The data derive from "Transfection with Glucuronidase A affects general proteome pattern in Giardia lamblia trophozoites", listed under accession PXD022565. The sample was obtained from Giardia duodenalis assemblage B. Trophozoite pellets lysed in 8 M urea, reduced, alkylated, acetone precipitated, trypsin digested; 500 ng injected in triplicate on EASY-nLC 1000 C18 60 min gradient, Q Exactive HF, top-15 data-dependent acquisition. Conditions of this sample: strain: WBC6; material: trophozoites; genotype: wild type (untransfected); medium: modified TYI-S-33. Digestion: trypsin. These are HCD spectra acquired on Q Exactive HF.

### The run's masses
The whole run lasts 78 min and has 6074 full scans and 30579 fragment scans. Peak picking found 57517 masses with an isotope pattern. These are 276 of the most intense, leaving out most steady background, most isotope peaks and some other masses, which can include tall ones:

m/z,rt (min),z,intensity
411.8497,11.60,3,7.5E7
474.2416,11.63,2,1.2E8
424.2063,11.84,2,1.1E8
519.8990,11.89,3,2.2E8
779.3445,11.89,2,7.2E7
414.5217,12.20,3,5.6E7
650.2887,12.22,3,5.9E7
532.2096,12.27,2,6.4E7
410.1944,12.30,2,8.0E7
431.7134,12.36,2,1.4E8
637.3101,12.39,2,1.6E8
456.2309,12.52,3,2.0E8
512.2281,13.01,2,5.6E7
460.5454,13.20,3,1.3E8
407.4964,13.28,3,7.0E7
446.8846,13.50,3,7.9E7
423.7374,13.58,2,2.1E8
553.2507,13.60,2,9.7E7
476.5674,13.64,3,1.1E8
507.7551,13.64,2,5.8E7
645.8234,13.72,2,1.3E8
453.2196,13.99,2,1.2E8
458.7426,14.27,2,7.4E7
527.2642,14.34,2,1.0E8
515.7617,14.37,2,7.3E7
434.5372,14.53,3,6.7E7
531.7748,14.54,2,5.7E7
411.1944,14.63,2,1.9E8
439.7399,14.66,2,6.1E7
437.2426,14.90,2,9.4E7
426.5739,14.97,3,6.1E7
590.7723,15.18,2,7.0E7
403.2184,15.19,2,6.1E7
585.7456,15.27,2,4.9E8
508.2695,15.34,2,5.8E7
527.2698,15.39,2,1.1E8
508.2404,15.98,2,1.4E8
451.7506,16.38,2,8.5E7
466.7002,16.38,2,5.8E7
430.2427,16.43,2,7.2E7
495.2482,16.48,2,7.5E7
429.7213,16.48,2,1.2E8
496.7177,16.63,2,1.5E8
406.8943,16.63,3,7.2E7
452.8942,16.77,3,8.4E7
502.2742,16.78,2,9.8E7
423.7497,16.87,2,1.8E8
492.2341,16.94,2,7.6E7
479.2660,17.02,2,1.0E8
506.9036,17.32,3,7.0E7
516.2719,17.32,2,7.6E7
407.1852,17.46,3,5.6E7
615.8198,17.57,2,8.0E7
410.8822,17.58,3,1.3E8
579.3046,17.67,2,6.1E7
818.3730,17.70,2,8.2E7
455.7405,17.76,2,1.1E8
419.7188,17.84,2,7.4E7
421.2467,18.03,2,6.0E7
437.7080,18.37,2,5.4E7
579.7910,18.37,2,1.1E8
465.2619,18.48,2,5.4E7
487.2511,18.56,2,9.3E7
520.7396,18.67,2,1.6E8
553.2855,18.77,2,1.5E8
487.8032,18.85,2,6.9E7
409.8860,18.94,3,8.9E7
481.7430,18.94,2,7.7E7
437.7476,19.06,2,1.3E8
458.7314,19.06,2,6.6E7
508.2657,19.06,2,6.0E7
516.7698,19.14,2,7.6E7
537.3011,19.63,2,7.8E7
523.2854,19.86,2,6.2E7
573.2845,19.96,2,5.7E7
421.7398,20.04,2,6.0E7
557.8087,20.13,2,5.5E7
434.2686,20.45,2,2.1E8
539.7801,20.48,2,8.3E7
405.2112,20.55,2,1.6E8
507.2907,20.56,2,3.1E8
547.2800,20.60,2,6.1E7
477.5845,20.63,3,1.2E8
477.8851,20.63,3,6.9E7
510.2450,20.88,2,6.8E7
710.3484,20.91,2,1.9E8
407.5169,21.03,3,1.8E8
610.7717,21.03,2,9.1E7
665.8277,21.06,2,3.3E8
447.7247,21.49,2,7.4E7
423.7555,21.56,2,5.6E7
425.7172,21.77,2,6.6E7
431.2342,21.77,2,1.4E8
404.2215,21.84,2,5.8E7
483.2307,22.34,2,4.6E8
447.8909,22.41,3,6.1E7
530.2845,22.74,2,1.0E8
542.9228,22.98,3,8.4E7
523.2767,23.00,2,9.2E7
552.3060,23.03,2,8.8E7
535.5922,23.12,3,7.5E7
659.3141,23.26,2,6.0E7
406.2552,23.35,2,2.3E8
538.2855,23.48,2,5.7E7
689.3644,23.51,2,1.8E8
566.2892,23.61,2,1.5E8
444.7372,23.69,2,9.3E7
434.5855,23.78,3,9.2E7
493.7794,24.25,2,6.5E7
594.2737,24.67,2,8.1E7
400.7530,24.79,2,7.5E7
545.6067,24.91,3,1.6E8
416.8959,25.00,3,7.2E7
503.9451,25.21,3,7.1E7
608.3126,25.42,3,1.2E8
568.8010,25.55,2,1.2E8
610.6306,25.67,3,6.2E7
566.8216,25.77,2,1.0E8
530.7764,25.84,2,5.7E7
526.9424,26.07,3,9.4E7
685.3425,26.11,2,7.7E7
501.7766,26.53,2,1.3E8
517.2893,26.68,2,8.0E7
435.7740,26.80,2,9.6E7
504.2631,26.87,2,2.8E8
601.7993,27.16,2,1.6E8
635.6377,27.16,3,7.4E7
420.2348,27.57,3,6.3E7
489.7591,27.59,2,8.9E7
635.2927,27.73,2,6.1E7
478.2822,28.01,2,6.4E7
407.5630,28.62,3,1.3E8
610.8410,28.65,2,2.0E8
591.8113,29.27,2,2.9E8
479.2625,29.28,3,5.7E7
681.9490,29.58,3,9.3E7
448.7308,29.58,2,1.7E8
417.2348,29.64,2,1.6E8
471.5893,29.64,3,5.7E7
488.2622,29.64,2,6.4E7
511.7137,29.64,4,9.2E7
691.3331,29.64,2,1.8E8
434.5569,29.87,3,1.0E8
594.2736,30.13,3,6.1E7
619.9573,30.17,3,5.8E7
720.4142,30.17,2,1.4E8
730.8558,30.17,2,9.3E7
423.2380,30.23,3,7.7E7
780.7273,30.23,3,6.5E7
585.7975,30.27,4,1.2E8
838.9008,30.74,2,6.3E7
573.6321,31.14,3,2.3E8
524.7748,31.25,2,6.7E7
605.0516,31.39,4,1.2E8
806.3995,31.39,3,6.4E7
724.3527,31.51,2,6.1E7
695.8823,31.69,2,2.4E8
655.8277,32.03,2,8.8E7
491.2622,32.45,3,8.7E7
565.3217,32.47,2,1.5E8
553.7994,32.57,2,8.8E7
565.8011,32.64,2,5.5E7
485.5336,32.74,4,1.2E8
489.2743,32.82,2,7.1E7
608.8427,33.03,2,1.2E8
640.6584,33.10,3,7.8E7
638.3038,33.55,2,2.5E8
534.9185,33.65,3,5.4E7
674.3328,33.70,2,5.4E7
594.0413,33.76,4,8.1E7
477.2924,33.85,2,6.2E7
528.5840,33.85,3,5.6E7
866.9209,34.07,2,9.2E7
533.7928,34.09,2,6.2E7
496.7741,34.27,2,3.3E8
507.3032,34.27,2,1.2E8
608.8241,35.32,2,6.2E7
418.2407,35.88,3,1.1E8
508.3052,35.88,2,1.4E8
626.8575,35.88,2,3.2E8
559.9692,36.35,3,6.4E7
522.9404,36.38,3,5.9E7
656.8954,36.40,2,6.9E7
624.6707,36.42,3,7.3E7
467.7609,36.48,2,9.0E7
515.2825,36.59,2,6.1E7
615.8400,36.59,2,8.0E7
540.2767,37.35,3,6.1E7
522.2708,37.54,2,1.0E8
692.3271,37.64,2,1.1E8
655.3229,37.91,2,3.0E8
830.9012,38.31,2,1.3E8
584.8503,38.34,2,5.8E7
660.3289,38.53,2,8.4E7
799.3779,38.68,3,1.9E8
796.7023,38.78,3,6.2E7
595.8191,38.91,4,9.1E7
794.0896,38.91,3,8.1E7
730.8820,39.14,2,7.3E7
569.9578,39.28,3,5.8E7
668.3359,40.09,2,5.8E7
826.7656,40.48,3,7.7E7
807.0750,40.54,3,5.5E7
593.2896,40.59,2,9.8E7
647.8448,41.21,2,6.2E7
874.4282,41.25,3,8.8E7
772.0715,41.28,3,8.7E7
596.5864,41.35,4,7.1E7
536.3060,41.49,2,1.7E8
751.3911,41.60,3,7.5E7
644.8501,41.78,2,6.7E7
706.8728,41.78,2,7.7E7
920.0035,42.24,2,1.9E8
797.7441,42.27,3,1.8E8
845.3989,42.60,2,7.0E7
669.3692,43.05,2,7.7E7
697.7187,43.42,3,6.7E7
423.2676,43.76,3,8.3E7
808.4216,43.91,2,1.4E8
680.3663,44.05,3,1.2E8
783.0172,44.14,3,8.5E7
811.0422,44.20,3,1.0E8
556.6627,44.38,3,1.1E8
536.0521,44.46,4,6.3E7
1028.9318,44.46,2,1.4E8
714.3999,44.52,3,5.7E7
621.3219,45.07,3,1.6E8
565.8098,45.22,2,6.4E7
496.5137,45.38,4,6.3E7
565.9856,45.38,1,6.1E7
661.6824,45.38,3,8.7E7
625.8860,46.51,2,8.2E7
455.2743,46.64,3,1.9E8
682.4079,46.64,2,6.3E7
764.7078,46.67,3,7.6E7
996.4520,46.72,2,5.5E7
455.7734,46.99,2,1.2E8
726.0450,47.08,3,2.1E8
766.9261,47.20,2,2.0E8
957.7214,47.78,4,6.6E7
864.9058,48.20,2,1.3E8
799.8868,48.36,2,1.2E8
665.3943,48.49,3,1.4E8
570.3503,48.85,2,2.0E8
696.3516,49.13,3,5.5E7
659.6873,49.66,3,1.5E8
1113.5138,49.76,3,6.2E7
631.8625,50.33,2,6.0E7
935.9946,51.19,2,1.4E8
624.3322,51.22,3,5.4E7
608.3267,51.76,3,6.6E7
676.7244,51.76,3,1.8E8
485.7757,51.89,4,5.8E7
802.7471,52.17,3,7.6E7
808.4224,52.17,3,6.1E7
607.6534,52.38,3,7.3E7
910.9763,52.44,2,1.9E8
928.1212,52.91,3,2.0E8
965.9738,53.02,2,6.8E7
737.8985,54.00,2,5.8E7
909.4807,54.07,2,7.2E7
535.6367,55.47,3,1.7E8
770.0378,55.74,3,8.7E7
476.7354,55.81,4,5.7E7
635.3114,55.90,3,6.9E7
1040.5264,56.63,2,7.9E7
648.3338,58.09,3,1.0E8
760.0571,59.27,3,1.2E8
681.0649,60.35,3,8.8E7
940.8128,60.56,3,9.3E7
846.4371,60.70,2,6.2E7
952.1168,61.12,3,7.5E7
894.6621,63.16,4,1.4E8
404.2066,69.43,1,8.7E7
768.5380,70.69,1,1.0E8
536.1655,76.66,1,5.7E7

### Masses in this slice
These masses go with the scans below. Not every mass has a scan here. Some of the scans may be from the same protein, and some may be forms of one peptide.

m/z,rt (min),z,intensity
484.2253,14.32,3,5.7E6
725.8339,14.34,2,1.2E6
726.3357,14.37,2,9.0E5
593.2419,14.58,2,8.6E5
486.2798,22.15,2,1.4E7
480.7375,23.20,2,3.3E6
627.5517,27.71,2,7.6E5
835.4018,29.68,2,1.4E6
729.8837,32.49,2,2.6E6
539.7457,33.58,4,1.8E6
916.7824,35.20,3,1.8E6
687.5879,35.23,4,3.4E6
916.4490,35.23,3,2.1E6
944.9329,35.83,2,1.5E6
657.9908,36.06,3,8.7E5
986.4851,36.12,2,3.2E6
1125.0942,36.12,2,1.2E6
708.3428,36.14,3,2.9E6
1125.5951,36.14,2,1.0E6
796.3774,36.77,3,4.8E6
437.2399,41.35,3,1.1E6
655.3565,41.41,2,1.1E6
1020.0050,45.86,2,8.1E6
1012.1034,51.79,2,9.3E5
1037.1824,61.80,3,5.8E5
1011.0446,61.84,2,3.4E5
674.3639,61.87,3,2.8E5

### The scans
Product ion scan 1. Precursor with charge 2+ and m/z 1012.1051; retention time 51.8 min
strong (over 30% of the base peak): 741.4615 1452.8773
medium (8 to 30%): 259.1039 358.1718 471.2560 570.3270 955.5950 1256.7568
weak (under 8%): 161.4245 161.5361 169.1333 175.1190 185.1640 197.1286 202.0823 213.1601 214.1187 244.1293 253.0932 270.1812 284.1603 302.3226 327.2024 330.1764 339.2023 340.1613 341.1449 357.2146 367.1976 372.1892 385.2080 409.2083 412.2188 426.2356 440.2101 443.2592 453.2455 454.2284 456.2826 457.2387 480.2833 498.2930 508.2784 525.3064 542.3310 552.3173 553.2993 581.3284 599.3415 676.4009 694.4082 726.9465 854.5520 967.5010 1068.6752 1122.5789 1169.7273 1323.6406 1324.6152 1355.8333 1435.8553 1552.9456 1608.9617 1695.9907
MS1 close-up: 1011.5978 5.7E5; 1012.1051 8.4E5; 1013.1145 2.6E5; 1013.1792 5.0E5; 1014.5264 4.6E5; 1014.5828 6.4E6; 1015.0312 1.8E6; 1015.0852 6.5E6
Likeliest peptide: none found

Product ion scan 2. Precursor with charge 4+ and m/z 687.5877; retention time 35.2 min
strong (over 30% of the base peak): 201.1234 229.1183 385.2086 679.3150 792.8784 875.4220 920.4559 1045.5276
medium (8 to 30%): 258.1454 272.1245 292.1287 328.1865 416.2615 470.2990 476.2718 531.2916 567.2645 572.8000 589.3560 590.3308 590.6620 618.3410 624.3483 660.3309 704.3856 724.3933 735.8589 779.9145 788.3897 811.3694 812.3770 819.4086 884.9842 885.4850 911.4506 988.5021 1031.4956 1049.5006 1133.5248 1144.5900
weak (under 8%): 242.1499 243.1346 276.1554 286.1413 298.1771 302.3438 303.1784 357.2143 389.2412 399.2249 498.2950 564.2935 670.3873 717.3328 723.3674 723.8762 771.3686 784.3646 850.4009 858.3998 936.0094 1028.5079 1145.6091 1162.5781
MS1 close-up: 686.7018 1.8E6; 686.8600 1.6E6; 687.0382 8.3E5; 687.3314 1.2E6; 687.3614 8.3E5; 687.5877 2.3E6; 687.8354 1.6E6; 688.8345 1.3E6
Likeliest peptide: KDDTEKPVGGTGGDLNLETDDLSIEK with an M+1 precursor
Confidence: 90%
Other candidates: none
Fragment annotation: 276.1554 = y2+ | 389.2412 = y3+ | 476.2718 = y4+ | 589.3560 = y5+ | 704.3856 = y6+ | 819.4086 = y7+ | 920.4559 = y8+ | 1049.5006 = y9+ | 1162.5781 = y10+ | 679.3150 = b14++ | 735.8589 = b15++ | 792.8784 = b16++ | 258.1454 = y2-H2O+ | 1031.4956 = y9-H2O+ | 784.3646 = b16-NH3++ | 286.1413 = internal GDL

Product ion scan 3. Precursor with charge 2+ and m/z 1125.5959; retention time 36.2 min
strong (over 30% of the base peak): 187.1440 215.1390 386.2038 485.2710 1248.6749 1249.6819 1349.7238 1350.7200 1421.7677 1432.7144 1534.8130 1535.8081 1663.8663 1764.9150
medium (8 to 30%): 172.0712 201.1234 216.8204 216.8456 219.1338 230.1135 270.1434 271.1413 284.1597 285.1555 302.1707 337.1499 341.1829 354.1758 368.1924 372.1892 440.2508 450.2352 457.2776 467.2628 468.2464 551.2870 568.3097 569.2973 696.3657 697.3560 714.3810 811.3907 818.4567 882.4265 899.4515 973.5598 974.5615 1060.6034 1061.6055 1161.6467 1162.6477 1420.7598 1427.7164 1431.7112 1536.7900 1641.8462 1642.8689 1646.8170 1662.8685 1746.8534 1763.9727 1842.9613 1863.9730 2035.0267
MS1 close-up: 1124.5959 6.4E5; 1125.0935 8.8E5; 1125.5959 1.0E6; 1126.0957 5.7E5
Likeliest peptide: TIGNVTQNATSTSRPLTVSTLS with an M+2 precursor
Confidence: 90%
Other candidates: TIGNVTQN(deam)ATSTSRPLTVSTLS with an M+1 precursor (5%)
Deamidation and a 13C precursor both add about 1 Da.
Fragment annotation under the best match: 219.1338 = y2+ | 973.5598 = y9+ | 1060.6034 = y10+ | 1161.6467 = y11+ | 1248.6749 = y12+ | 1349.7238 = y13+ | 1420.7598 = y14+ | 1534.8130 = y15+ | 1662.8685 = y16+ | 215.1390 = b2+ | 386.2038 = b4+ | 485.2710 = b5+ | 714.3810 = b7+ | 899.4515 = b9+ | 1431.7112 = b14+ | 1641.8462 = b16+ | 201.1234 = y2-H2O+ | 302.1707 = y3-H2O+ | 368.1924 = b4-H2O+ | 467.2628 = b5-H2O+ | 468.2464 = b5-NH3+ | 568.3097 = b6-H2O+ | 569.2973 = b6-NH3+ | 696.3657 = b7-H2O+ | 697.3560 = b7-NH3+ | 811.3907 = b8-NH3+ | 882.4265 = b9-NH3+ | 187.1440 = a2+ | 457.2776 = a5+ | 172.0712 = internal GN | 230.1135 = internal TQ | 271.1413 = internal GNV | 285.1555 = internal IGN | 372.1892 = internal GNVT | 974.5615 = y9+ iso1 | 1061.6055 = y10+ iso1 | 1162.6477 = y11+ iso1 | 1249.6819 = y12+ iso1 | 1350.7200 = y13+ iso1 | 1421.7677 = y14+ iso1 | 1432.7144 = b14+ iso1 | 1535.8081 = y15+ iso1 | 1663.8663 = y16+ iso1

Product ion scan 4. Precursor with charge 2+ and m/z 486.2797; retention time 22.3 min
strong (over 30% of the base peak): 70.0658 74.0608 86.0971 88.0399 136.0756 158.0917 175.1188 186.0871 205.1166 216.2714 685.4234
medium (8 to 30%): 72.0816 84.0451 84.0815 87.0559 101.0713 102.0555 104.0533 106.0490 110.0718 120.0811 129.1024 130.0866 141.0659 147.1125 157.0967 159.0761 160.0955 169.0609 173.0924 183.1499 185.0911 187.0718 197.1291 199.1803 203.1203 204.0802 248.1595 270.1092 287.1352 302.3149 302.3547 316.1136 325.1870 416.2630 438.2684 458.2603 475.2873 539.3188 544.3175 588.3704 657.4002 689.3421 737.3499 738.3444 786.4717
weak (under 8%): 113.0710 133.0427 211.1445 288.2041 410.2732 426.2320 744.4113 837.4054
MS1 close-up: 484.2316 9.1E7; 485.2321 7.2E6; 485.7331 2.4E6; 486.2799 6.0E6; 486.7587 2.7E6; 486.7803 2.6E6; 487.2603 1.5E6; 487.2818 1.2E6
Likeliest peptide: NATPINITK
Confidence: 99%
Other candidates: none
Fragment annotation: 147.1125 = y1+ | 248.1595 = y2+ | 475.2873 = y4+ | 588.3704 = y5+ | 685.4234 = y6+ | 786.4717 = y7+ | 186.0871 = b2+ | 287.1352 = b3+ | 129.1024 = y1-H2O+ | 130.0866 = y1-NH3+ | 458.2603 = y4-NH3+ | 169.0609 = b2-NH3+ | 270.1092 = b3-NH3+ | 87.0559 = a1+ | 158.0917 = a2+ | 325.1870 = internal PIN | 426.2320 = internal TPIN | 438.2684 = internal PINI | 539.3188 = internal PINIT | 70.0658 = immonium P | 74.0608 = immonium T | 84.0815 = immonium K-NH3 | 86.0971 = immonium L/I

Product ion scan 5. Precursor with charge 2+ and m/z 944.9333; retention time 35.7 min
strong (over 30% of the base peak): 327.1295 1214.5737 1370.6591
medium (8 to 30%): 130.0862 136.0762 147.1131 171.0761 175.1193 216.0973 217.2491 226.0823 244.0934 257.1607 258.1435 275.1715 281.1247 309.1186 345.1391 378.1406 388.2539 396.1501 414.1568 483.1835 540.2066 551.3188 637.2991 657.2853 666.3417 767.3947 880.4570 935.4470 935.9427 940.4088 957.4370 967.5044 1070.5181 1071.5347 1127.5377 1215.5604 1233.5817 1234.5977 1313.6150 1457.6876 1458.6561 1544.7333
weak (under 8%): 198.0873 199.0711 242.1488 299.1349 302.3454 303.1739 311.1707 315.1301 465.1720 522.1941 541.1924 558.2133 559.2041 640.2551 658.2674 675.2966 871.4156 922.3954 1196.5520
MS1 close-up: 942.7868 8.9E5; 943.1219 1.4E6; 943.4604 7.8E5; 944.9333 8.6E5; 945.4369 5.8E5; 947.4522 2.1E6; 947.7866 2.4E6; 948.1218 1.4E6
Likeliest peptide: ENTSSGVSC(cam)SLTDYIQK
Confidence: 99%
Other candidates: none
Fragment annotation: 147.1131 = y1+ | 275.1715 = y2+ | 388.2539 = y3+ | 551.3188 = y4+ | 666.3417 = y5+ | 767.3947 = y6+ | 967.5044 = y8+ | 1127.5377 = y9+ | 1214.5737 = y10+ | 1313.6150 = y11+ | 1370.6591 = y12+ | 1457.6876 = y13+ | 1544.7333 = y14+ | 244.0934 = b2+ | 345.1391 = b3+ | 675.2966 = b7+ | 130.0862 = y1-NH3+ | 257.1607 = y2-H2O+ | 258.1435 = y2-NH3+ | 1196.5520 = y10-H2O+ | 871.4156 = y16-H2O++ | 226.0823 = b2-H2O+ | 327.1295 = b3-H2O+ | 414.1568 = b4-H2O+ | 558.2133 = b6-H2O+ | 559.2041 = b6-NH3+ | 657.2853 = b7-H2O+ | 658.2674 = b7-NH3+ | 216.0973 = a2+ | 935.9427 = precursor-H2O++ | 242.1488 = internal IQ | 136.0762 = immonium Y

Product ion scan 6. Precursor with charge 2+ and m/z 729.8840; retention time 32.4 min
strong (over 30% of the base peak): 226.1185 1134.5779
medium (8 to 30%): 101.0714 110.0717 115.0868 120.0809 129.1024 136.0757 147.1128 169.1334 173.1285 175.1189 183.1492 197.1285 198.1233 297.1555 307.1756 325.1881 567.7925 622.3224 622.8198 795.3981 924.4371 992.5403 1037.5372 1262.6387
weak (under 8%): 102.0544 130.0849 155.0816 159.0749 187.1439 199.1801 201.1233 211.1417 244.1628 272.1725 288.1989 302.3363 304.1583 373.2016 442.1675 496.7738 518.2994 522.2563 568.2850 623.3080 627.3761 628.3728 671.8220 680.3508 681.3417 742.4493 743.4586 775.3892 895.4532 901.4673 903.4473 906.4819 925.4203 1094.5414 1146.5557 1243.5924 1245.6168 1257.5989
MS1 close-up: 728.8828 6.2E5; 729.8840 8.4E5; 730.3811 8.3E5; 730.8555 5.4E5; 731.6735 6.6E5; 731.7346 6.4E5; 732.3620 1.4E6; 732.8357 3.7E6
Likeliest peptide: VPQPIENYTIER
Confidence: 99%
Other candidates: none
Fragment annotation: 175.1189 = y1+ | 304.1583 = y2+ | 518.2994 = y4+ | 795.3981 = y6+ | 924.4371 = y7+ | 1037.5372 = y8+ | 1134.5779 = y9+ | 567.7925 = y9++ | 1262.6387 = y10+ | 680.3508 = y11++ | 197.1285 = b2+ | 325.1881 = b3+ | 1245.6168 = y10-NH3+ | 622.8198 = y10-H2O++ | 623.3080 = y10-NH3++ | 307.1756 = b3-H2O+ | 169.1334 = a2+ | 198.1233 = internal PQ-CO | 226.1185 = internal PQ | 101.0714 = immonium Q | 102.0544 = immonium E | 136.0757 = immonium Y

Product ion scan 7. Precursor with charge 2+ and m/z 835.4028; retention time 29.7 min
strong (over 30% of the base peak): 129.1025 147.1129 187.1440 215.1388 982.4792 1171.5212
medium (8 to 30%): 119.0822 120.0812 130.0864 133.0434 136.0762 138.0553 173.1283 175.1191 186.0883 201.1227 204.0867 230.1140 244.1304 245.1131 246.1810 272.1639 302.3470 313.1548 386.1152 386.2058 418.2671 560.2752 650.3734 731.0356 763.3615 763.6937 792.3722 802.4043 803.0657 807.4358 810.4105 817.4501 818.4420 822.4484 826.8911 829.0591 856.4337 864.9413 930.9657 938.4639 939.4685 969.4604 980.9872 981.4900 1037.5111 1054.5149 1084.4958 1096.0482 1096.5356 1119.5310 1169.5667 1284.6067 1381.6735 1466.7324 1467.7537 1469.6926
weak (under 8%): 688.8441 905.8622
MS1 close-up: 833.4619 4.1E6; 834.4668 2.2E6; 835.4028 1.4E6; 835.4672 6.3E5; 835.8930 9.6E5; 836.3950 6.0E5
Likeliest peptide: TVANISDEYTQVSSR
Confidence: 99%
Other candidates: none
Fragment annotation: 175.1191 = y1+ | 969.4604 = y8+ | 1084.4958 = y9+ | 1171.5212 = y10+ | 1284.6067 = y11+ | 1469.6926 = y13+ | 201.1227 = b2+ | 272.1639 = b3+ | 386.2058 = b4+ | 173.1283 = a2+ | 826.8911 = precursor-NH3++ | 136.0762 = immonium Y

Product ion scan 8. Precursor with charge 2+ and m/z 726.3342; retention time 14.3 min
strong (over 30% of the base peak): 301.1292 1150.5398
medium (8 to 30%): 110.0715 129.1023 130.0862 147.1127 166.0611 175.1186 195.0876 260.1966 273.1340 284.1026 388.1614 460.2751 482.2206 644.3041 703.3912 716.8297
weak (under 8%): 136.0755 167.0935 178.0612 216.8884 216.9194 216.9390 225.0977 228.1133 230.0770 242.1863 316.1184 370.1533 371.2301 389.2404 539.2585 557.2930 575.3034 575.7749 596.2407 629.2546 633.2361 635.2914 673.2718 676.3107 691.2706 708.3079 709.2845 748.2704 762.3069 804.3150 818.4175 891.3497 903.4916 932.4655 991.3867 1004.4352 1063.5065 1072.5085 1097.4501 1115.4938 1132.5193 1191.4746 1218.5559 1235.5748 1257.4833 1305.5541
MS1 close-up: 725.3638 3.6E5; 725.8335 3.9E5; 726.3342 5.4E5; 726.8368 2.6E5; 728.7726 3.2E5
Likeliest peptide: YHSMNDKDAEIK with an M+1 precursor
Confidence: 99%
Other candidates: none
Fragment annotation: 147.1127 = y1+ | 260.1966 = y2+ | 389.2404 = y3+ | 460.2751 = y4+ | 575.3034 = y5+ | 703.3912 = y6+ | 818.4175 = y7+ | 932.4655 = y8+ | 1063.5065 = y9+ | 1150.5398 = y10+ | 575.7749 = y10++ | 644.3041 = y11++ | 301.1292 = b2+ | 388.1614 = b3+ | 633.2361 = b5+ | 748.2704 = b6+ | 991.3867 = b8+ | 1191.4746 = b10+ | 596.2407 = b10++ | 129.1023 = y1-H2O+ | 130.0862 = y1-NH3+ | 242.1863 = y2-H2O+ | 371.2301 = y3-H2O+ | 557.2930 = y5-H2O+ | 1132.5193 = y10-H2O+ | 635.2914 = y11-H2O++ | 370.1533 = b3-H2O+ | 273.1340 = a2+ | 716.8297 = precursor-H2O++ | 225.0977 = internal HS | 230.0770 = internal ND | 110.0715 = immonium H | 136.0755 = immonium Y

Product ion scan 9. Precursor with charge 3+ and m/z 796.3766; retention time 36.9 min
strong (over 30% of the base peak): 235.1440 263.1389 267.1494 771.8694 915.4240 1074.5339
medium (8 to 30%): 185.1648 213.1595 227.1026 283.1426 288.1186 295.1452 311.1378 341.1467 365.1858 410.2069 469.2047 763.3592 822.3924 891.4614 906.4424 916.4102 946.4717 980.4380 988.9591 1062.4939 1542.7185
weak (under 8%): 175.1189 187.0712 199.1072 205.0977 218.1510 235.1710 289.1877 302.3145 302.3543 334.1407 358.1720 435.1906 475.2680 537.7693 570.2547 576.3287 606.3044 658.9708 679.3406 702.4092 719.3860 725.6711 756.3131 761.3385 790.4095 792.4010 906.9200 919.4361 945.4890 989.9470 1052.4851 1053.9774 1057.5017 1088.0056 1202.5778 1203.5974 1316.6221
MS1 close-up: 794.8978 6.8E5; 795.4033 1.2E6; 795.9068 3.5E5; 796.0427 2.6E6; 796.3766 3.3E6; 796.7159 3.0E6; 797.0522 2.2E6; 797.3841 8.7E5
Likeliest peptide: VYFFGETPENQPANSELC(cam)RK with an M+1 precursor
Confidence: 99%
Other candidates: none
Fragment annotation: 576.3287 = y4+ | 792.4010 = y6+ | 906.4424 = y7+ | 1074.5339 = y9+ | 537.7693 = y9++ | 1316.6221 = y11+ | 1542.7185 = y13+ | 771.8694 = y13++ | 822.3924 = y14++ | 915.4240 = y16++ | 988.9591 = y17++ | 1062.4939 = y18++ | 263.1389 = b2+ | 410.2069 = b3+ | 1057.5017 = y9-NH3+ | 763.3592 = y13-NH3++ | 906.9200 = y16-NH3++ | 980.4380 = y17-NH3++ | 1053.9774 = y18-NH3++ | 235.1440 = a2+ | 187.0712 = internal GE | 199.1072 = internal TP | 205.0977 = internal FG | 227.1026 = internal PE | 267.1494 = internal FF-CO | 283.1426 = internal YF-CO | 288.1186 = internal GET | 295.1452 = internal FF | 311.1378 = internal YF | 334.1407 = internal FGE | 341.1467 = internal PEN | 469.2047 = internal PENQ

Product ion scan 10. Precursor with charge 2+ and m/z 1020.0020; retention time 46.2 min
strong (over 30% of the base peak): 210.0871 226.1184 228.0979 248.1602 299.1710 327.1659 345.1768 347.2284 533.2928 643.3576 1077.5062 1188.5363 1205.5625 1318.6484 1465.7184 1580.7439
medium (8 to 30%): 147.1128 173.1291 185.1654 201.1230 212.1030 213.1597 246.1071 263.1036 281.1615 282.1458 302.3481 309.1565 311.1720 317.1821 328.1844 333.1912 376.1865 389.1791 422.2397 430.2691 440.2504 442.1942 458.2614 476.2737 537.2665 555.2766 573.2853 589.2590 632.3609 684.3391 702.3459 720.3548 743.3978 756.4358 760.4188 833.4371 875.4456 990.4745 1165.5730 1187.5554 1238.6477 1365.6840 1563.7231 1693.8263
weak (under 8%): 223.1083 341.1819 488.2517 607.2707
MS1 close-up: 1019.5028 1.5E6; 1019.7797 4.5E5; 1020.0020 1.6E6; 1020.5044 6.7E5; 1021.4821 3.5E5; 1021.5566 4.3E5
Likeliest peptide: GSTVIDFLQSDDQVGEVTK with an M+1 precursor
Confidence: 90%
Other candidates: none
Fragment annotation: 147.1128 = y1+ | 248.1602 = y2+ | 347.2284 = y3+ | 476.2737 = y4+ | 533.2928 = y5+ | 632.3609 = y6+ | 760.4188 = y7+ | 875.4456 = y8+ | 990.4745 = y9+ | 1077.5062 = y10+ | 1205.5625 = y11+ | 1318.6484 = y12+ | 1465.7184 = y13+ | 1580.7439 = y14+ | 1693.8263 = y15+ | 246.1071 = b3+ | 345.1768 = b4+ | 458.2614 = b5+ | 573.2853 = b6+ | 720.3548 = b7+ | 833.4371 = b8+ | 743.3978 = y7-NH3+ | 1187.5554 = y11-H2O+ | 1188.5363 = y11-NH3+ | 1563.7231 = y14-NH3+ | 228.0979 = b3-H2O+ | 327.1659 = b4-H2O+ | 440.2504 = b5-H2O+ | 555.2766 = b6-H2O+ | 702.3459 = b7-H2O+ | 317.1821 = a4+ | 430.2691 = a5+ | 173.1291 = internal TV-CO | 185.1654 = internal VI-CO | 201.1230 = internal TV | 213.1597 = internal VI | 263.1036 = internal DF | 328.1844 = internal VID | 376.1865 = internal IDF

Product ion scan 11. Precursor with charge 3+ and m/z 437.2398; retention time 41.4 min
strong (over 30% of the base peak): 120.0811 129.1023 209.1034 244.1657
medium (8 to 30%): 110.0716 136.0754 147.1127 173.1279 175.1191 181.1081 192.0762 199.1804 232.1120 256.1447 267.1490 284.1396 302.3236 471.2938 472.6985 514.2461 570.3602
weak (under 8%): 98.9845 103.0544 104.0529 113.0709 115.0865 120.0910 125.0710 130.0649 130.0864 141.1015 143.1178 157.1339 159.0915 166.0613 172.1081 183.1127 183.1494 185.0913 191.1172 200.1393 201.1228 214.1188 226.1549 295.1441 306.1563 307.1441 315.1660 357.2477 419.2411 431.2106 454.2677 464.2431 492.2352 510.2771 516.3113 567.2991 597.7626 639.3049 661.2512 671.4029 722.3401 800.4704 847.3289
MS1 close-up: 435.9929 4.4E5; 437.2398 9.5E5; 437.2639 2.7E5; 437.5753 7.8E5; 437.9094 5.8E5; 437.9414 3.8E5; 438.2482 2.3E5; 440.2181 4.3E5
Likeliest peptide: AHPWFTVNLPK
Confidence: 99%
Other candidates: none
Fragment annotation: 147.1127 = y1+ | 244.1657 = y2+ | 357.2477 = y3+ | 471.2938 = y4+ | 570.3602 = y5+ | 671.4029 = y6+ | 209.1034 = b2+ | 306.1563 = b3+ | 492.2352 = b4+ | 639.3049 = b5+ | 129.1023 = y1-H2O+ | 130.0864 = y1-NH3+ | 226.1549 = y2-H2O+ | 454.2677 = y4-NH3+ | 800.4704 = y7-H2O+ | 722.3401 = b6-H2O+ | 181.1081 = a2+ | 464.2431 = a4+ | 173.1279 = internal TV-CO | 183.1127 = internal TV-H2O | 201.1228 = internal TV | 214.1188 = internal VN | 256.1447 = internal PW-CO | 284.1396 = internal PW | 315.1660 = internal TVN | 431.2106 = internal PWF | 110.0716 = immonium H | 120.0811 = immonium F | 159.0915 = immonium W

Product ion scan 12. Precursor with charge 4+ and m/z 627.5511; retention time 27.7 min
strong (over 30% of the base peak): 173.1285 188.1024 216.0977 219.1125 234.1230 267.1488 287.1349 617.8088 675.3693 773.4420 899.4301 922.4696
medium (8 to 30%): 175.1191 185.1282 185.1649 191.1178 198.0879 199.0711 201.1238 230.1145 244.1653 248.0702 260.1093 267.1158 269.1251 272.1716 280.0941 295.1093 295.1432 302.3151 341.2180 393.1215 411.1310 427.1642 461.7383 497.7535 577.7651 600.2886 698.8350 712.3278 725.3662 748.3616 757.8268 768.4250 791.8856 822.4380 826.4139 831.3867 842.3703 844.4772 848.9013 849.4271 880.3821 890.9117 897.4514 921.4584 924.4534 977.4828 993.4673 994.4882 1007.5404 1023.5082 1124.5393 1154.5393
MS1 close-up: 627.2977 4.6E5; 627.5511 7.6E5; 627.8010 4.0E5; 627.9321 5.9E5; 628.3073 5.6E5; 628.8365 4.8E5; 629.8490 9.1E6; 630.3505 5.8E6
Likeliest peptide: unassigned

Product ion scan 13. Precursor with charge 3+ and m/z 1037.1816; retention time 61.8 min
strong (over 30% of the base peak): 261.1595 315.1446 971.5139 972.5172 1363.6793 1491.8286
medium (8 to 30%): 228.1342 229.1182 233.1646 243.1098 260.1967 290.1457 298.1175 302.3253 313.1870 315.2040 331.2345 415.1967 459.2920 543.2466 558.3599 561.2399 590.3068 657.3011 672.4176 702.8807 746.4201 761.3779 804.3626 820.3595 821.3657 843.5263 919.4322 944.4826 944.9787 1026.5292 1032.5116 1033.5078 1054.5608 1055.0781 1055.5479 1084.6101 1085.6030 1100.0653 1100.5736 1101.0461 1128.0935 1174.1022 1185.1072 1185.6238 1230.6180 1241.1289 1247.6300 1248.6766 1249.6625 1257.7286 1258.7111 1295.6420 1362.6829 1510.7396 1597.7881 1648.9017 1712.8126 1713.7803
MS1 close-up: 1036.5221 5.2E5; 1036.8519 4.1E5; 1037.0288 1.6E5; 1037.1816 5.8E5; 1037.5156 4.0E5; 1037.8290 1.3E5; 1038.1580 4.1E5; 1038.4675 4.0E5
Likeliest peptide: unassigned

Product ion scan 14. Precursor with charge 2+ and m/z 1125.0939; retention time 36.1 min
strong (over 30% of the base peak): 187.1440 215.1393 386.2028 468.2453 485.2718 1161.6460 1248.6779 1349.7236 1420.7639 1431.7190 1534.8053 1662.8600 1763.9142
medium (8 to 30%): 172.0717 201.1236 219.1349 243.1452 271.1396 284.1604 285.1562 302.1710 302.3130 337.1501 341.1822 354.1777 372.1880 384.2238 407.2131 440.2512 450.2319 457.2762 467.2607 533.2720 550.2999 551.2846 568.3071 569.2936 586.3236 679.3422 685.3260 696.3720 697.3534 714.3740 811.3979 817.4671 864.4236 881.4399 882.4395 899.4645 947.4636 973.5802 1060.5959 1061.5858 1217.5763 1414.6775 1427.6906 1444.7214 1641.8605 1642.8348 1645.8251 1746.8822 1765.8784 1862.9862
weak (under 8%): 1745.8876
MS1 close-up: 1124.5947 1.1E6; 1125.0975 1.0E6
Likeliest peptide: TIGNVTQNATSTSRPLTVSTLS with an M+1 precursor
Confidence: 99%
Other candidates: none
Fragment annotation: 219.1349 = y2+ | 407.2131 = y4+ | 817.4671 = y8+ | 1060.5959 = y10+ | 1161.6460 = y11+ | 1248.6779 = y12+ | 1349.7236 = y13+ | 1420.7639 = y14+ | 1534.8053 = y15+ | 1662.8600 = y16+ | 1763.9142 = y17+ | 1862.9862 = y18+ | 215.1393 = b2+ | 386.2028 = b4+ | 485.2718 = b5+ | 586.3236 = b6+ | 714.3740 = b7+ | 899.4645 = b9+ | 1431.7190 = b14+ | 1641.8605 = b16+ | 201.1236 = y2-H2O+ | 302.1710 = y3-H2O+ | 1645.8251 = y16-NH3+ | 1745.8876 = y17-H2O+ | 1746.8822 = y17-NH3+ | 467.2607 = b5-H2O+ | 468.2453 = b5-NH3+ | 568.3071 = b6-H2O+ | 569.2936 = b6-NH3+ | 696.3720 = b7-H2O+ | 697.3534 = b7-NH3+ | 811.3979 = b8-NH3+ | 881.4399 = b9-H2O+ | 882.4395 = b9-NH3+ | 187.1440 = a2+ | 457.2762 = a5+ | 172.0717 = internal GN | 271.1396 = internal GNV | 285.1562 = internal IGN | 372.1880 = internal GNVT | 384.2238 = internal IGNV

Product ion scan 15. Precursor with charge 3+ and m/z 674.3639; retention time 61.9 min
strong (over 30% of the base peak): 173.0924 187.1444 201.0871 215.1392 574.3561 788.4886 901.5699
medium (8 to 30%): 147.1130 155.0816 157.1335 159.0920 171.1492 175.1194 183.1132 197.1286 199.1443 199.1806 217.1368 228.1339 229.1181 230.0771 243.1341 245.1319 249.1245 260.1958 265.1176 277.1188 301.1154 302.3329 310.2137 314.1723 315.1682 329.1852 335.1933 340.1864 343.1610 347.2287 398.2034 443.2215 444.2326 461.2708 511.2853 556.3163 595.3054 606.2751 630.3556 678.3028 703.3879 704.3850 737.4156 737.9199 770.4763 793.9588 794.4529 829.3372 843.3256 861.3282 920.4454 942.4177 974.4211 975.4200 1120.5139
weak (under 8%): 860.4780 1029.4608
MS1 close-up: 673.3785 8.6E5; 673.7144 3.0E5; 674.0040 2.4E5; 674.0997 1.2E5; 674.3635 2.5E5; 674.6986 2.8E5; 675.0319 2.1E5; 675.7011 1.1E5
Likeliest peptide: AELEYTLDNALLTINSLK
Confidence: 99%
Other candidates: none
Fragment annotation: 147.1130 = y1+ | 260.1958 = y2+ | 347.2287 = y3+ | 461.2708 = y4+ | 574.3561 = y5+ | 788.4886 = y7+ | 901.5699 = y8+ | 201.0871 = b2+ | 314.1723 = b3+ | 606.2751 = b5+ | 1120.5139 = b10+ | 770.4763 = y7-H2O+ | 173.0924 = a2+ | 301.1154 = internal DNA | 315.1682 = internal INS | 343.1610 = internal LDN

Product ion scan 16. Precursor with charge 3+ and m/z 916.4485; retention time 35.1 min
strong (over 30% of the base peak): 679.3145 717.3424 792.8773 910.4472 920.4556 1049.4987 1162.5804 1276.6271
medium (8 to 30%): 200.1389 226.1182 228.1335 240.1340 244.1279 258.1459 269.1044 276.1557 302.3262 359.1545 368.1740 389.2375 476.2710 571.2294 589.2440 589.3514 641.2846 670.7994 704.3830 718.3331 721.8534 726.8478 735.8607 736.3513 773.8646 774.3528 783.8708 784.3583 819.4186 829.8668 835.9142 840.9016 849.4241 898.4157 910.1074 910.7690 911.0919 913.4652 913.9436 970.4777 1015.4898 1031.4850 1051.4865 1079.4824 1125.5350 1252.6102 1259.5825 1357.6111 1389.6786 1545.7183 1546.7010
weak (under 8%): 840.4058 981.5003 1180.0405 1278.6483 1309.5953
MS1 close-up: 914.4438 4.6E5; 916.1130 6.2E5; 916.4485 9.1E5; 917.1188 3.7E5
Likeliest peptide: KDDTEKPVGGTGGDLNLETDDLSIEK with an M+1 precursor
Confidence: 99%
Other candidates: none
Fragment annotation: 276.1557 = y2+ | 389.2375 = y3+ | 476.2710 = y4+ | 589.3514 = y5+ | 704.3830 = y6+ | 819.4186 = y7+ | 920.4556 = y8+ | 1049.4987 = y9+ | 1162.5804 = y10+ | 1276.6271 = y11+ | 1015.4898 = y20++ | 1309.5953 = y25++ | 244.1279 = b2+ | 359.1545 = b3+ | 589.2440 = b5+ | 717.3424 = b6+ | 913.4652 = b8+ | 970.4777 = b9+ | 1357.6111 = b14+ | 679.3145 = b14++ | 735.8607 = b15++ | 792.8773 = b16++ | 849.4241 = b17++ | 913.9436 = b18++ | 1079.4824 = b21++ | 258.1459 = y2-H2O+ | 1031.4850 = y9-H2O+ | 1259.5825 = y11-NH3+ | 226.1182 = b2-H2O+ | 571.2294 = b5-H2O+ | 670.7994 = b14-NH3++ | 726.8478 = b15-H2O++ | 783.8708 = b16-H2O++ | 784.3583 = b16-NH3++ | 840.4058 = b17-H2O++ | 840.9016 = b17-NH3++ | 910.1074 = precursor-H2O+++ | 910.4472 = precursor-NH3+++ | 200.1389 = internal LN-CO | 228.1335 = internal LN

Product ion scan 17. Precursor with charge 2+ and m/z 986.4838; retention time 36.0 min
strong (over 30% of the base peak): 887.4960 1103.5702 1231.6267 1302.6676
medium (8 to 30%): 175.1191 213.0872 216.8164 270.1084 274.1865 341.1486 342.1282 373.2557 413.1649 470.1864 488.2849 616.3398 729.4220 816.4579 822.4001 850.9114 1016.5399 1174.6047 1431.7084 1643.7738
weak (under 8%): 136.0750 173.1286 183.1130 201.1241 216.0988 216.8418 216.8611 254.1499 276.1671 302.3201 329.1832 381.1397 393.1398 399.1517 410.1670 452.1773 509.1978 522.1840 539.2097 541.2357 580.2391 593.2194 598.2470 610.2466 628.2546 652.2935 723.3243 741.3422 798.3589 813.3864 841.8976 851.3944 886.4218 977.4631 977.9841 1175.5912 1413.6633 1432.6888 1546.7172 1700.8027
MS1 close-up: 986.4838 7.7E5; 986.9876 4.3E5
Likeliest peptide: LSAGPDEAGASEASLQDVVR
Confidence: 99%
Other candidates: none
Fragment annotation: 175.1191 = y1+ | 274.1865 = y2+ | 373.2557 = y3+ | 488.2849 = y4+ | 616.3398 = y5+ | 729.4220 = y6+ | 816.4579 = y7+ | 887.4960 = y8+ | 1016.5399 = y9+ | 1103.5702 = y10+ | 1174.6047 = y11+ | 1231.6267 = y12+ | 1302.6676 = y13+ | 1431.7084 = y14+ | 1546.7172 = y15+ | 1643.7738 = y16+ | 822.4001 = y16++ | 1700.8027 = y17+ | 850.9114 = y17++ | 886.4218 = y18++ | 201.1241 = b2+ | 329.1832 = b4+ | 741.3422 = b8+ | 798.3589 = b9+ | 813.3864 = y16-H2O++ | 841.8976 = y17-H2O++ | 183.1130 = b2-H2O+ | 254.1499 = b3-H2O+ | 652.2935 = b7-H2O+ | 723.3243 = b8-H2O+ | 851.3944 = b10-H2O+ | 173.1286 = a2+ | 977.4631 = precursor-H2O++ | 977.9841 = precursor-NH3++ | 213.0872 = internal PD | 216.0988 = internal SAG | 270.1084 = internal GPD | 341.1486 = internal AGPD | 342.1282 = internal PDE | 399.1517 = internal GPDE | 413.1649 = internal PDEA | 470.1864 = internal PDEAG

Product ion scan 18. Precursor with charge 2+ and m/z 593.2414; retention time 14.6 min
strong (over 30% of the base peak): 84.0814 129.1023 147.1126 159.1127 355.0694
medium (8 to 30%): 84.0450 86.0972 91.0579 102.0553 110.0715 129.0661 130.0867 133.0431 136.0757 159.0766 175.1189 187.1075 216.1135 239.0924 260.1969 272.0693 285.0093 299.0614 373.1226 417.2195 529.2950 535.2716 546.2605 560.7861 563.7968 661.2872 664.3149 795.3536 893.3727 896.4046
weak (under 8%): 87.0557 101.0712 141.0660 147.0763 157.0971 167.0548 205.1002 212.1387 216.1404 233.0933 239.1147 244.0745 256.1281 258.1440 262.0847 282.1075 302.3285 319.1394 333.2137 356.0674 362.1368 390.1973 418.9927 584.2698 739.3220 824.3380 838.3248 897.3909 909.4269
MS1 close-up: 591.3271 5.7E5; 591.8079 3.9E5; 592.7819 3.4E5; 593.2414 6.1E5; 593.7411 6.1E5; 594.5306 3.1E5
Likeliest peptide: EC(cam)TMESDSVK
Confidence: 99%
Other candidates: none
Fragment annotation: 147.1126 = y1+ | 333.2137 = y3+ | 535.2716 = y5+ | 664.3149 = y6+ | 795.3536 = y7+ | 896.4046 = y8+ | 129.1023 = y1-H2O+ | 130.0867 = y1-NH3+ | 272.0693 = b2-H2O+ | 102.0553 = a1+ | 262.0847 = a2+ | 84.0450 = immonium E-H2O | 84.0814 = immonium K-NH3 | 133.0431 = immonium C(cam)

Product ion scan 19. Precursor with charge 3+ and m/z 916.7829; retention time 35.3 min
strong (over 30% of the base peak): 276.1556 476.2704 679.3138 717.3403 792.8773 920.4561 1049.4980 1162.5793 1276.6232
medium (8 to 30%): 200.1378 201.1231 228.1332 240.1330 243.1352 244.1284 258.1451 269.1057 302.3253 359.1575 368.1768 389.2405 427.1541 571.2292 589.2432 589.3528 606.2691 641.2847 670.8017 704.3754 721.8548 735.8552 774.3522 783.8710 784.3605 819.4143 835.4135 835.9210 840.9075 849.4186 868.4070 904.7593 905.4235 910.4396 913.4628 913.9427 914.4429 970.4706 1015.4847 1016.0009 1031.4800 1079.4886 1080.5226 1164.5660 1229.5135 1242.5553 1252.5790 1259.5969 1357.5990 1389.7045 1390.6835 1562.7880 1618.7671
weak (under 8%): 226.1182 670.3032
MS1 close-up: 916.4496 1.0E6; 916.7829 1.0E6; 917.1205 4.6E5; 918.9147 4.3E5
Likeliest peptide: KDDTEKPVGGTGGDLNLETDDLSIEK with an M+2 precursor
Confidence: 99%
Other candidates: none
Fragment annotation: 276.1556 = y2+ | 389.2405 = y3+ | 476.2704 = y4+ | 589.3528 = y5+ | 704.3754 = y6+ | 819.4143 = y7+ | 920.4561 = y8+ | 1049.4980 = y9+ | 1162.5793 = y10+ | 1276.6232 = y11+ | 1389.7045 = y12+ | 1618.7671 = y15+ | 1015.4847 = y20++ | 244.1284 = b2+ | 359.1575 = b3+ | 589.2432 = b5+ | 717.3403 = b6+ | 913.4628 = b8+ | 970.4706 = b9+ | 679.3138 = b14++ | 735.8552 = b15++ | 792.8773 = b16++ | 849.4186 = b17++ | 913.9427 = b18++ | 1079.4886 = b21++ | 258.1451 = y2-H2O+ | 1031.4800 = y9-H2O+ | 1259.5969 = y11-NH3+ | 226.1182 = b2-H2O+ | 571.2292 = b5-H2O+ | 670.3032 = b14-H2O++ | 670.8017 = b14-NH3++ | 783.8710 = b16-H2O++ | 784.3605 = b16-NH3++ | 840.9075 = b17-NH3++ | 905.4235 = b18-NH3++ | 910.4396 = precursor-NH3+++ | 200.1378 = internal LN-CO | 201.1231 = internal LS | 228.1332 = internal LN | 243.1352 = internal LE | 914.4429 = b18++ iso1

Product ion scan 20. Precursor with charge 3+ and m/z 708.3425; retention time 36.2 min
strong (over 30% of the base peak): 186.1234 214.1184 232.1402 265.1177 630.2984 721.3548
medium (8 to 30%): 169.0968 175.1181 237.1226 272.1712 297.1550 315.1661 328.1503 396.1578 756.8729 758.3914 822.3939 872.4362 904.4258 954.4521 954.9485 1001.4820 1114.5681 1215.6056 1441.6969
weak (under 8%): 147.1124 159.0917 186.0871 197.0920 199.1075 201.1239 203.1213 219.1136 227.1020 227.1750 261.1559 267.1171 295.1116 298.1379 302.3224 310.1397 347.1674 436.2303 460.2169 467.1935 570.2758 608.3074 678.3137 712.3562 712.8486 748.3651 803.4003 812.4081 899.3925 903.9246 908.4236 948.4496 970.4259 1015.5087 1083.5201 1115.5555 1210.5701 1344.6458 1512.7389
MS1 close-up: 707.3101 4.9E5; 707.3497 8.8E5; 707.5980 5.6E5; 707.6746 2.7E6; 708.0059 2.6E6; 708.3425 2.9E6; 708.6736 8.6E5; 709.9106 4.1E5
Likeliest peptide: NVTYMAPETIENKPWDGR with an M+2 precursor
Confidence: 99%
Other candidates: none
Fragment annotation: 175.1181 = y1+ | 232.1402 = y2+ | 347.1674 = y3+ | 630.2984 = y5+ | 758.3914 = y6+ | 872.4362 = y7+ | 1001.4820 = y8+ | 1114.5681 = y9+ | 1215.6056 = y10+ | 608.3074 = y10++ | 1344.6458 = y11+ | 1441.6969 = y12+ | 721.3548 = y12++ | 1512.7389 = y13+ | 756.8729 = y13++ | 822.3939 = y14++ | 903.9246 = y15++ | 954.4521 = y16++ | 214.1184 = b2+ | 315.1661 = b3+ | 712.3562 = y12-H2O++ | 712.8486 = y12-NH3++ | 748.3651 = y13-NH3++ | 197.0920 = b2-NH3+ | 297.1550 = b3-H2O+ | 298.1379 = b3-NH3+ | 460.2169 = b4-H2O+ | 186.1234 = a2+ | 169.0968 = internal AP | 199.1075 = internal PE-CO | 201.1239 = internal VT | 227.1020 = internal PE | 237.1226 = internal TY-CO | 265.1177 = internal TY | 267.1171 = internal YM-CO | 295.1116 = internal YM | 310.1397 = internal PET-H2O | 328.1503 = internal PET | 396.1578 = internal TYM | 467.1935 = internal TYMA | 570.2758 = internal PETIE | 159.0917 = immonium W | 904.4258 = y15++ iso1 | 954.9485 = y16++ iso1

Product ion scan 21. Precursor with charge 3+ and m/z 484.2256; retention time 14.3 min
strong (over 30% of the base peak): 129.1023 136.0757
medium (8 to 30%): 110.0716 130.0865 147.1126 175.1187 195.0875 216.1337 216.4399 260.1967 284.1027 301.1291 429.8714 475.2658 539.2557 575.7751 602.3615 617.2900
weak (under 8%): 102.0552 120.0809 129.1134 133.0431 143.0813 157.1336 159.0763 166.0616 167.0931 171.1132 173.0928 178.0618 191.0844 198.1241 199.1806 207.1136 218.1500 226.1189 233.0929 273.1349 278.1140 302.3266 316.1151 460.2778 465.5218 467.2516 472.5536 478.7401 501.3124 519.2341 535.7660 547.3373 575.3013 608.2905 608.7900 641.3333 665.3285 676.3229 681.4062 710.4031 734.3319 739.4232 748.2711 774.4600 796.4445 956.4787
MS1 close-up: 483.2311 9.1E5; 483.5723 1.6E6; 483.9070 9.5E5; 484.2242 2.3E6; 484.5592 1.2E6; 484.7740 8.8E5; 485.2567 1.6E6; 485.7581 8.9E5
Likeliest peptide: YHSMNDKDAEIK
Confidence: 99%
Other candidates: none
Fragment annotation: 147.1126 = y1+ | 260.1967 = y2+ | 460.2778 = y4+ | 575.3013 = y5+ | 575.7751 = y10++ | 429.8714 = y11+++ | 301.1291 = b2+ | 748.2711 = b6+ | 129.1023 = y1-H2O+ | 130.0865 = y1-NH3+ | 273.1349 = a2+ | 316.1151 = internal DAE | 102.0552 = immonium E | 110.0716 = immonium H | 136.0757 = immonium Y
Likely co-fragmented peptide: SKYNC(cam)GHTNIVR, 3+, precursor 483.57. Ions: 175.1187 = y1+ | 216.1337 = b2+ | 501.3124 = y4+ | 602.3615 = y5+ | 739.4232 = y6+ | 796.4445 = y7+ | 956.4787 = y8+

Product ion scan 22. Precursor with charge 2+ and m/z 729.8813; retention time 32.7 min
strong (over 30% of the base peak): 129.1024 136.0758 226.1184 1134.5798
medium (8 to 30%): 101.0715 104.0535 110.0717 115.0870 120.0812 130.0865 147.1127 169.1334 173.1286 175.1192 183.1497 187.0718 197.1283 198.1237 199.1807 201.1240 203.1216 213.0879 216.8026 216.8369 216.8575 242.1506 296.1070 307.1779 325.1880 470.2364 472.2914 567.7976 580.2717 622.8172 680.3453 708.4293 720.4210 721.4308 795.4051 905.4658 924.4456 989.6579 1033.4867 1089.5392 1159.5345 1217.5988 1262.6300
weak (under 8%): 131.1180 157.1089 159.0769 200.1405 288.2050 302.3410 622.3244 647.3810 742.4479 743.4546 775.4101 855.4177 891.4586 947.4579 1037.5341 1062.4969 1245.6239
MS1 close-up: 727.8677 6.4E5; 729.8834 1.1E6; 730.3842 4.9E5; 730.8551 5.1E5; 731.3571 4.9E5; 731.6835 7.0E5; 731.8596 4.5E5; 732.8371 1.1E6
Same precursor as scan 6 and at about the same time. Shared peaks include that scan's y1+, y6+, y7+, y8+, y9+, y9++, y10+ and y11++.
Likeliest peptide: VPQPIENYTIER
Confidence: 99%
Other candidates: none
Fragment annotation: 175.1192 = y1+ | 795.4051 = y6+ | 924.4456 = y7+ | 1037.5341 = y8+ | 1134.5798 = y9+ | 567.7976 = y9++ | 1262.6300 = y10+ | 680.3453 = y11++ | 197.1283 = b2+ | 325.1880 = b3+ | 157.1089 = y1-H2O+ | 1245.6239 = y10-NH3+ | 622.8172 = y10-H2O++ | 307.1779 = b3-H2O+ | 169.1334 = a2+ | 101.0715 = immonium Q | 136.0758 = immonium Y

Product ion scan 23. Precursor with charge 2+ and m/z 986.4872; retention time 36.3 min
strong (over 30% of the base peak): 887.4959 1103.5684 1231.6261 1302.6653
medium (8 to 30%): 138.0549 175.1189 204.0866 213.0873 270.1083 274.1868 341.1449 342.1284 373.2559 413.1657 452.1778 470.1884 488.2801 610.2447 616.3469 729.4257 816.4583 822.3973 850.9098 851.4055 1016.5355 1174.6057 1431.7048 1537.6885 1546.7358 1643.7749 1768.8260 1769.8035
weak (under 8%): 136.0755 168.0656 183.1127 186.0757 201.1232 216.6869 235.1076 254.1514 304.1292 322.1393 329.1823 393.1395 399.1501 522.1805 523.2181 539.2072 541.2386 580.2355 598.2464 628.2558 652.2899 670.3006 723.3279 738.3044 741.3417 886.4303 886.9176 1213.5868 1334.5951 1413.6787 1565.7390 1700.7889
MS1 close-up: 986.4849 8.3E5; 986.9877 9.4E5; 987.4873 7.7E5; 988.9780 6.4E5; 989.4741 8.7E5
Same precursor as scan 17 and at about the same time. Shared peaks include that scan's y12+, y13+, y14+, y15+, y16+, y16++, y17++ and y18++.
Likeliest peptide: LSAGPDEAGASEASLQDVVR
Confidence: 99%
Other candidates: none
Fragment annotation: 175.1189 = y1+ | 274.1868 = y2+ | 373.2559 = y3+ | 488.2801 = y4+ | 616.3469 = y5+ | 729.4257 = y6+ | 816.4583 = y7+ | 887.4959 = y8+ | 1016.5355 = y9+ | 1103.5684 = y10+ | 1174.6057 = y11+ | 1231.6261 = y12+ | 1302.6653 = y13+ | 1431.7048 = y14+ | 1546.7358 = y15+ | 1643.7749 = y16+ | 822.3973 = y16++ | 850.9098 = y17++ | 886.4303 = y18++ | 201.1232 = b2+ | 329.1823 = b4+ | 670.3006 = b7+ | 741.3417 = b8+ | 183.1127 = b2-H2O+ | 254.1514 = b3-H2O+ | 652.2899 = b7-H2O+ | 723.3279 = b8-H2O+ | 213.0873 = internal PD | 270.1083 = internal GPD | 341.1449 = internal AGPD | 342.1284 = internal PDE | 399.1501 = internal GPDE | 413.1657 = internal PDEA | 470.1884 = internal PDEAG | 851.4055 = y17++ iso1

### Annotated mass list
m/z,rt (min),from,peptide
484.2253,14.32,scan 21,YHSMNDKDAEIK
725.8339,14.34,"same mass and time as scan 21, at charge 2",YHSMNDKDAEIK
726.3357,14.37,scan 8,YHSMNDKDAEIK with an M+1 precursor
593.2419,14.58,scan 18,EC(cam)TMESDSVK
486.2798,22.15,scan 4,NATPINITK
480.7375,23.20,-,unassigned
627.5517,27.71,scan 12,unassigned
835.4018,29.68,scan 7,TVANISDEYTQVSSR
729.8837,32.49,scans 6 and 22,VPQPIENYTIER
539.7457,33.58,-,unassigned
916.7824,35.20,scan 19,KDDTEKPVGGTGGDLNLETDDLSIEK with an M+2 precursor
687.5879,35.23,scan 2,KDDTEKPVGGTGGDLNLETDDLSIEK with an M+1 precursor
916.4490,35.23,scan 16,KDDTEKPVGGTGGDLNLETDDLSIEK with an M+1 precursor
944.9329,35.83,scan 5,ENTSSGVSC(cam)SLTDYIQK
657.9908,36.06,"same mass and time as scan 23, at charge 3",LSAGPDEAGASEASLQDVVR
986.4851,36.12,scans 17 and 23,LSAGPDEAGASEASLQDVVR
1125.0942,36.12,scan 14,TIGNVTQNATSTSRPLTVSTLS with an M+1 precursor
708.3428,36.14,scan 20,NVTYMAPETIENKPWDGR with an M+2 precursor
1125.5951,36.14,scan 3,TIGNVTQNATSTSRPLTVSTLS with an M+2 precursor
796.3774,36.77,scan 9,VYFFGETPENQPANSELC(cam)RK with an M+1 precursor
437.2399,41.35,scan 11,AHPWFTVNLPK
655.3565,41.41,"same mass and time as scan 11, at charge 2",AHPWFTVNLPK
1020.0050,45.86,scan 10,GSTVIDFLQSDDQVGEVTK with an M+1 precursor
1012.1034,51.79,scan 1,unassigned
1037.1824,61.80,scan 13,unassigned
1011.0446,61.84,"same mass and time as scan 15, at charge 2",AELEYTLDNALLTINSLK
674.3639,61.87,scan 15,AELEYTLDNALLTINSLK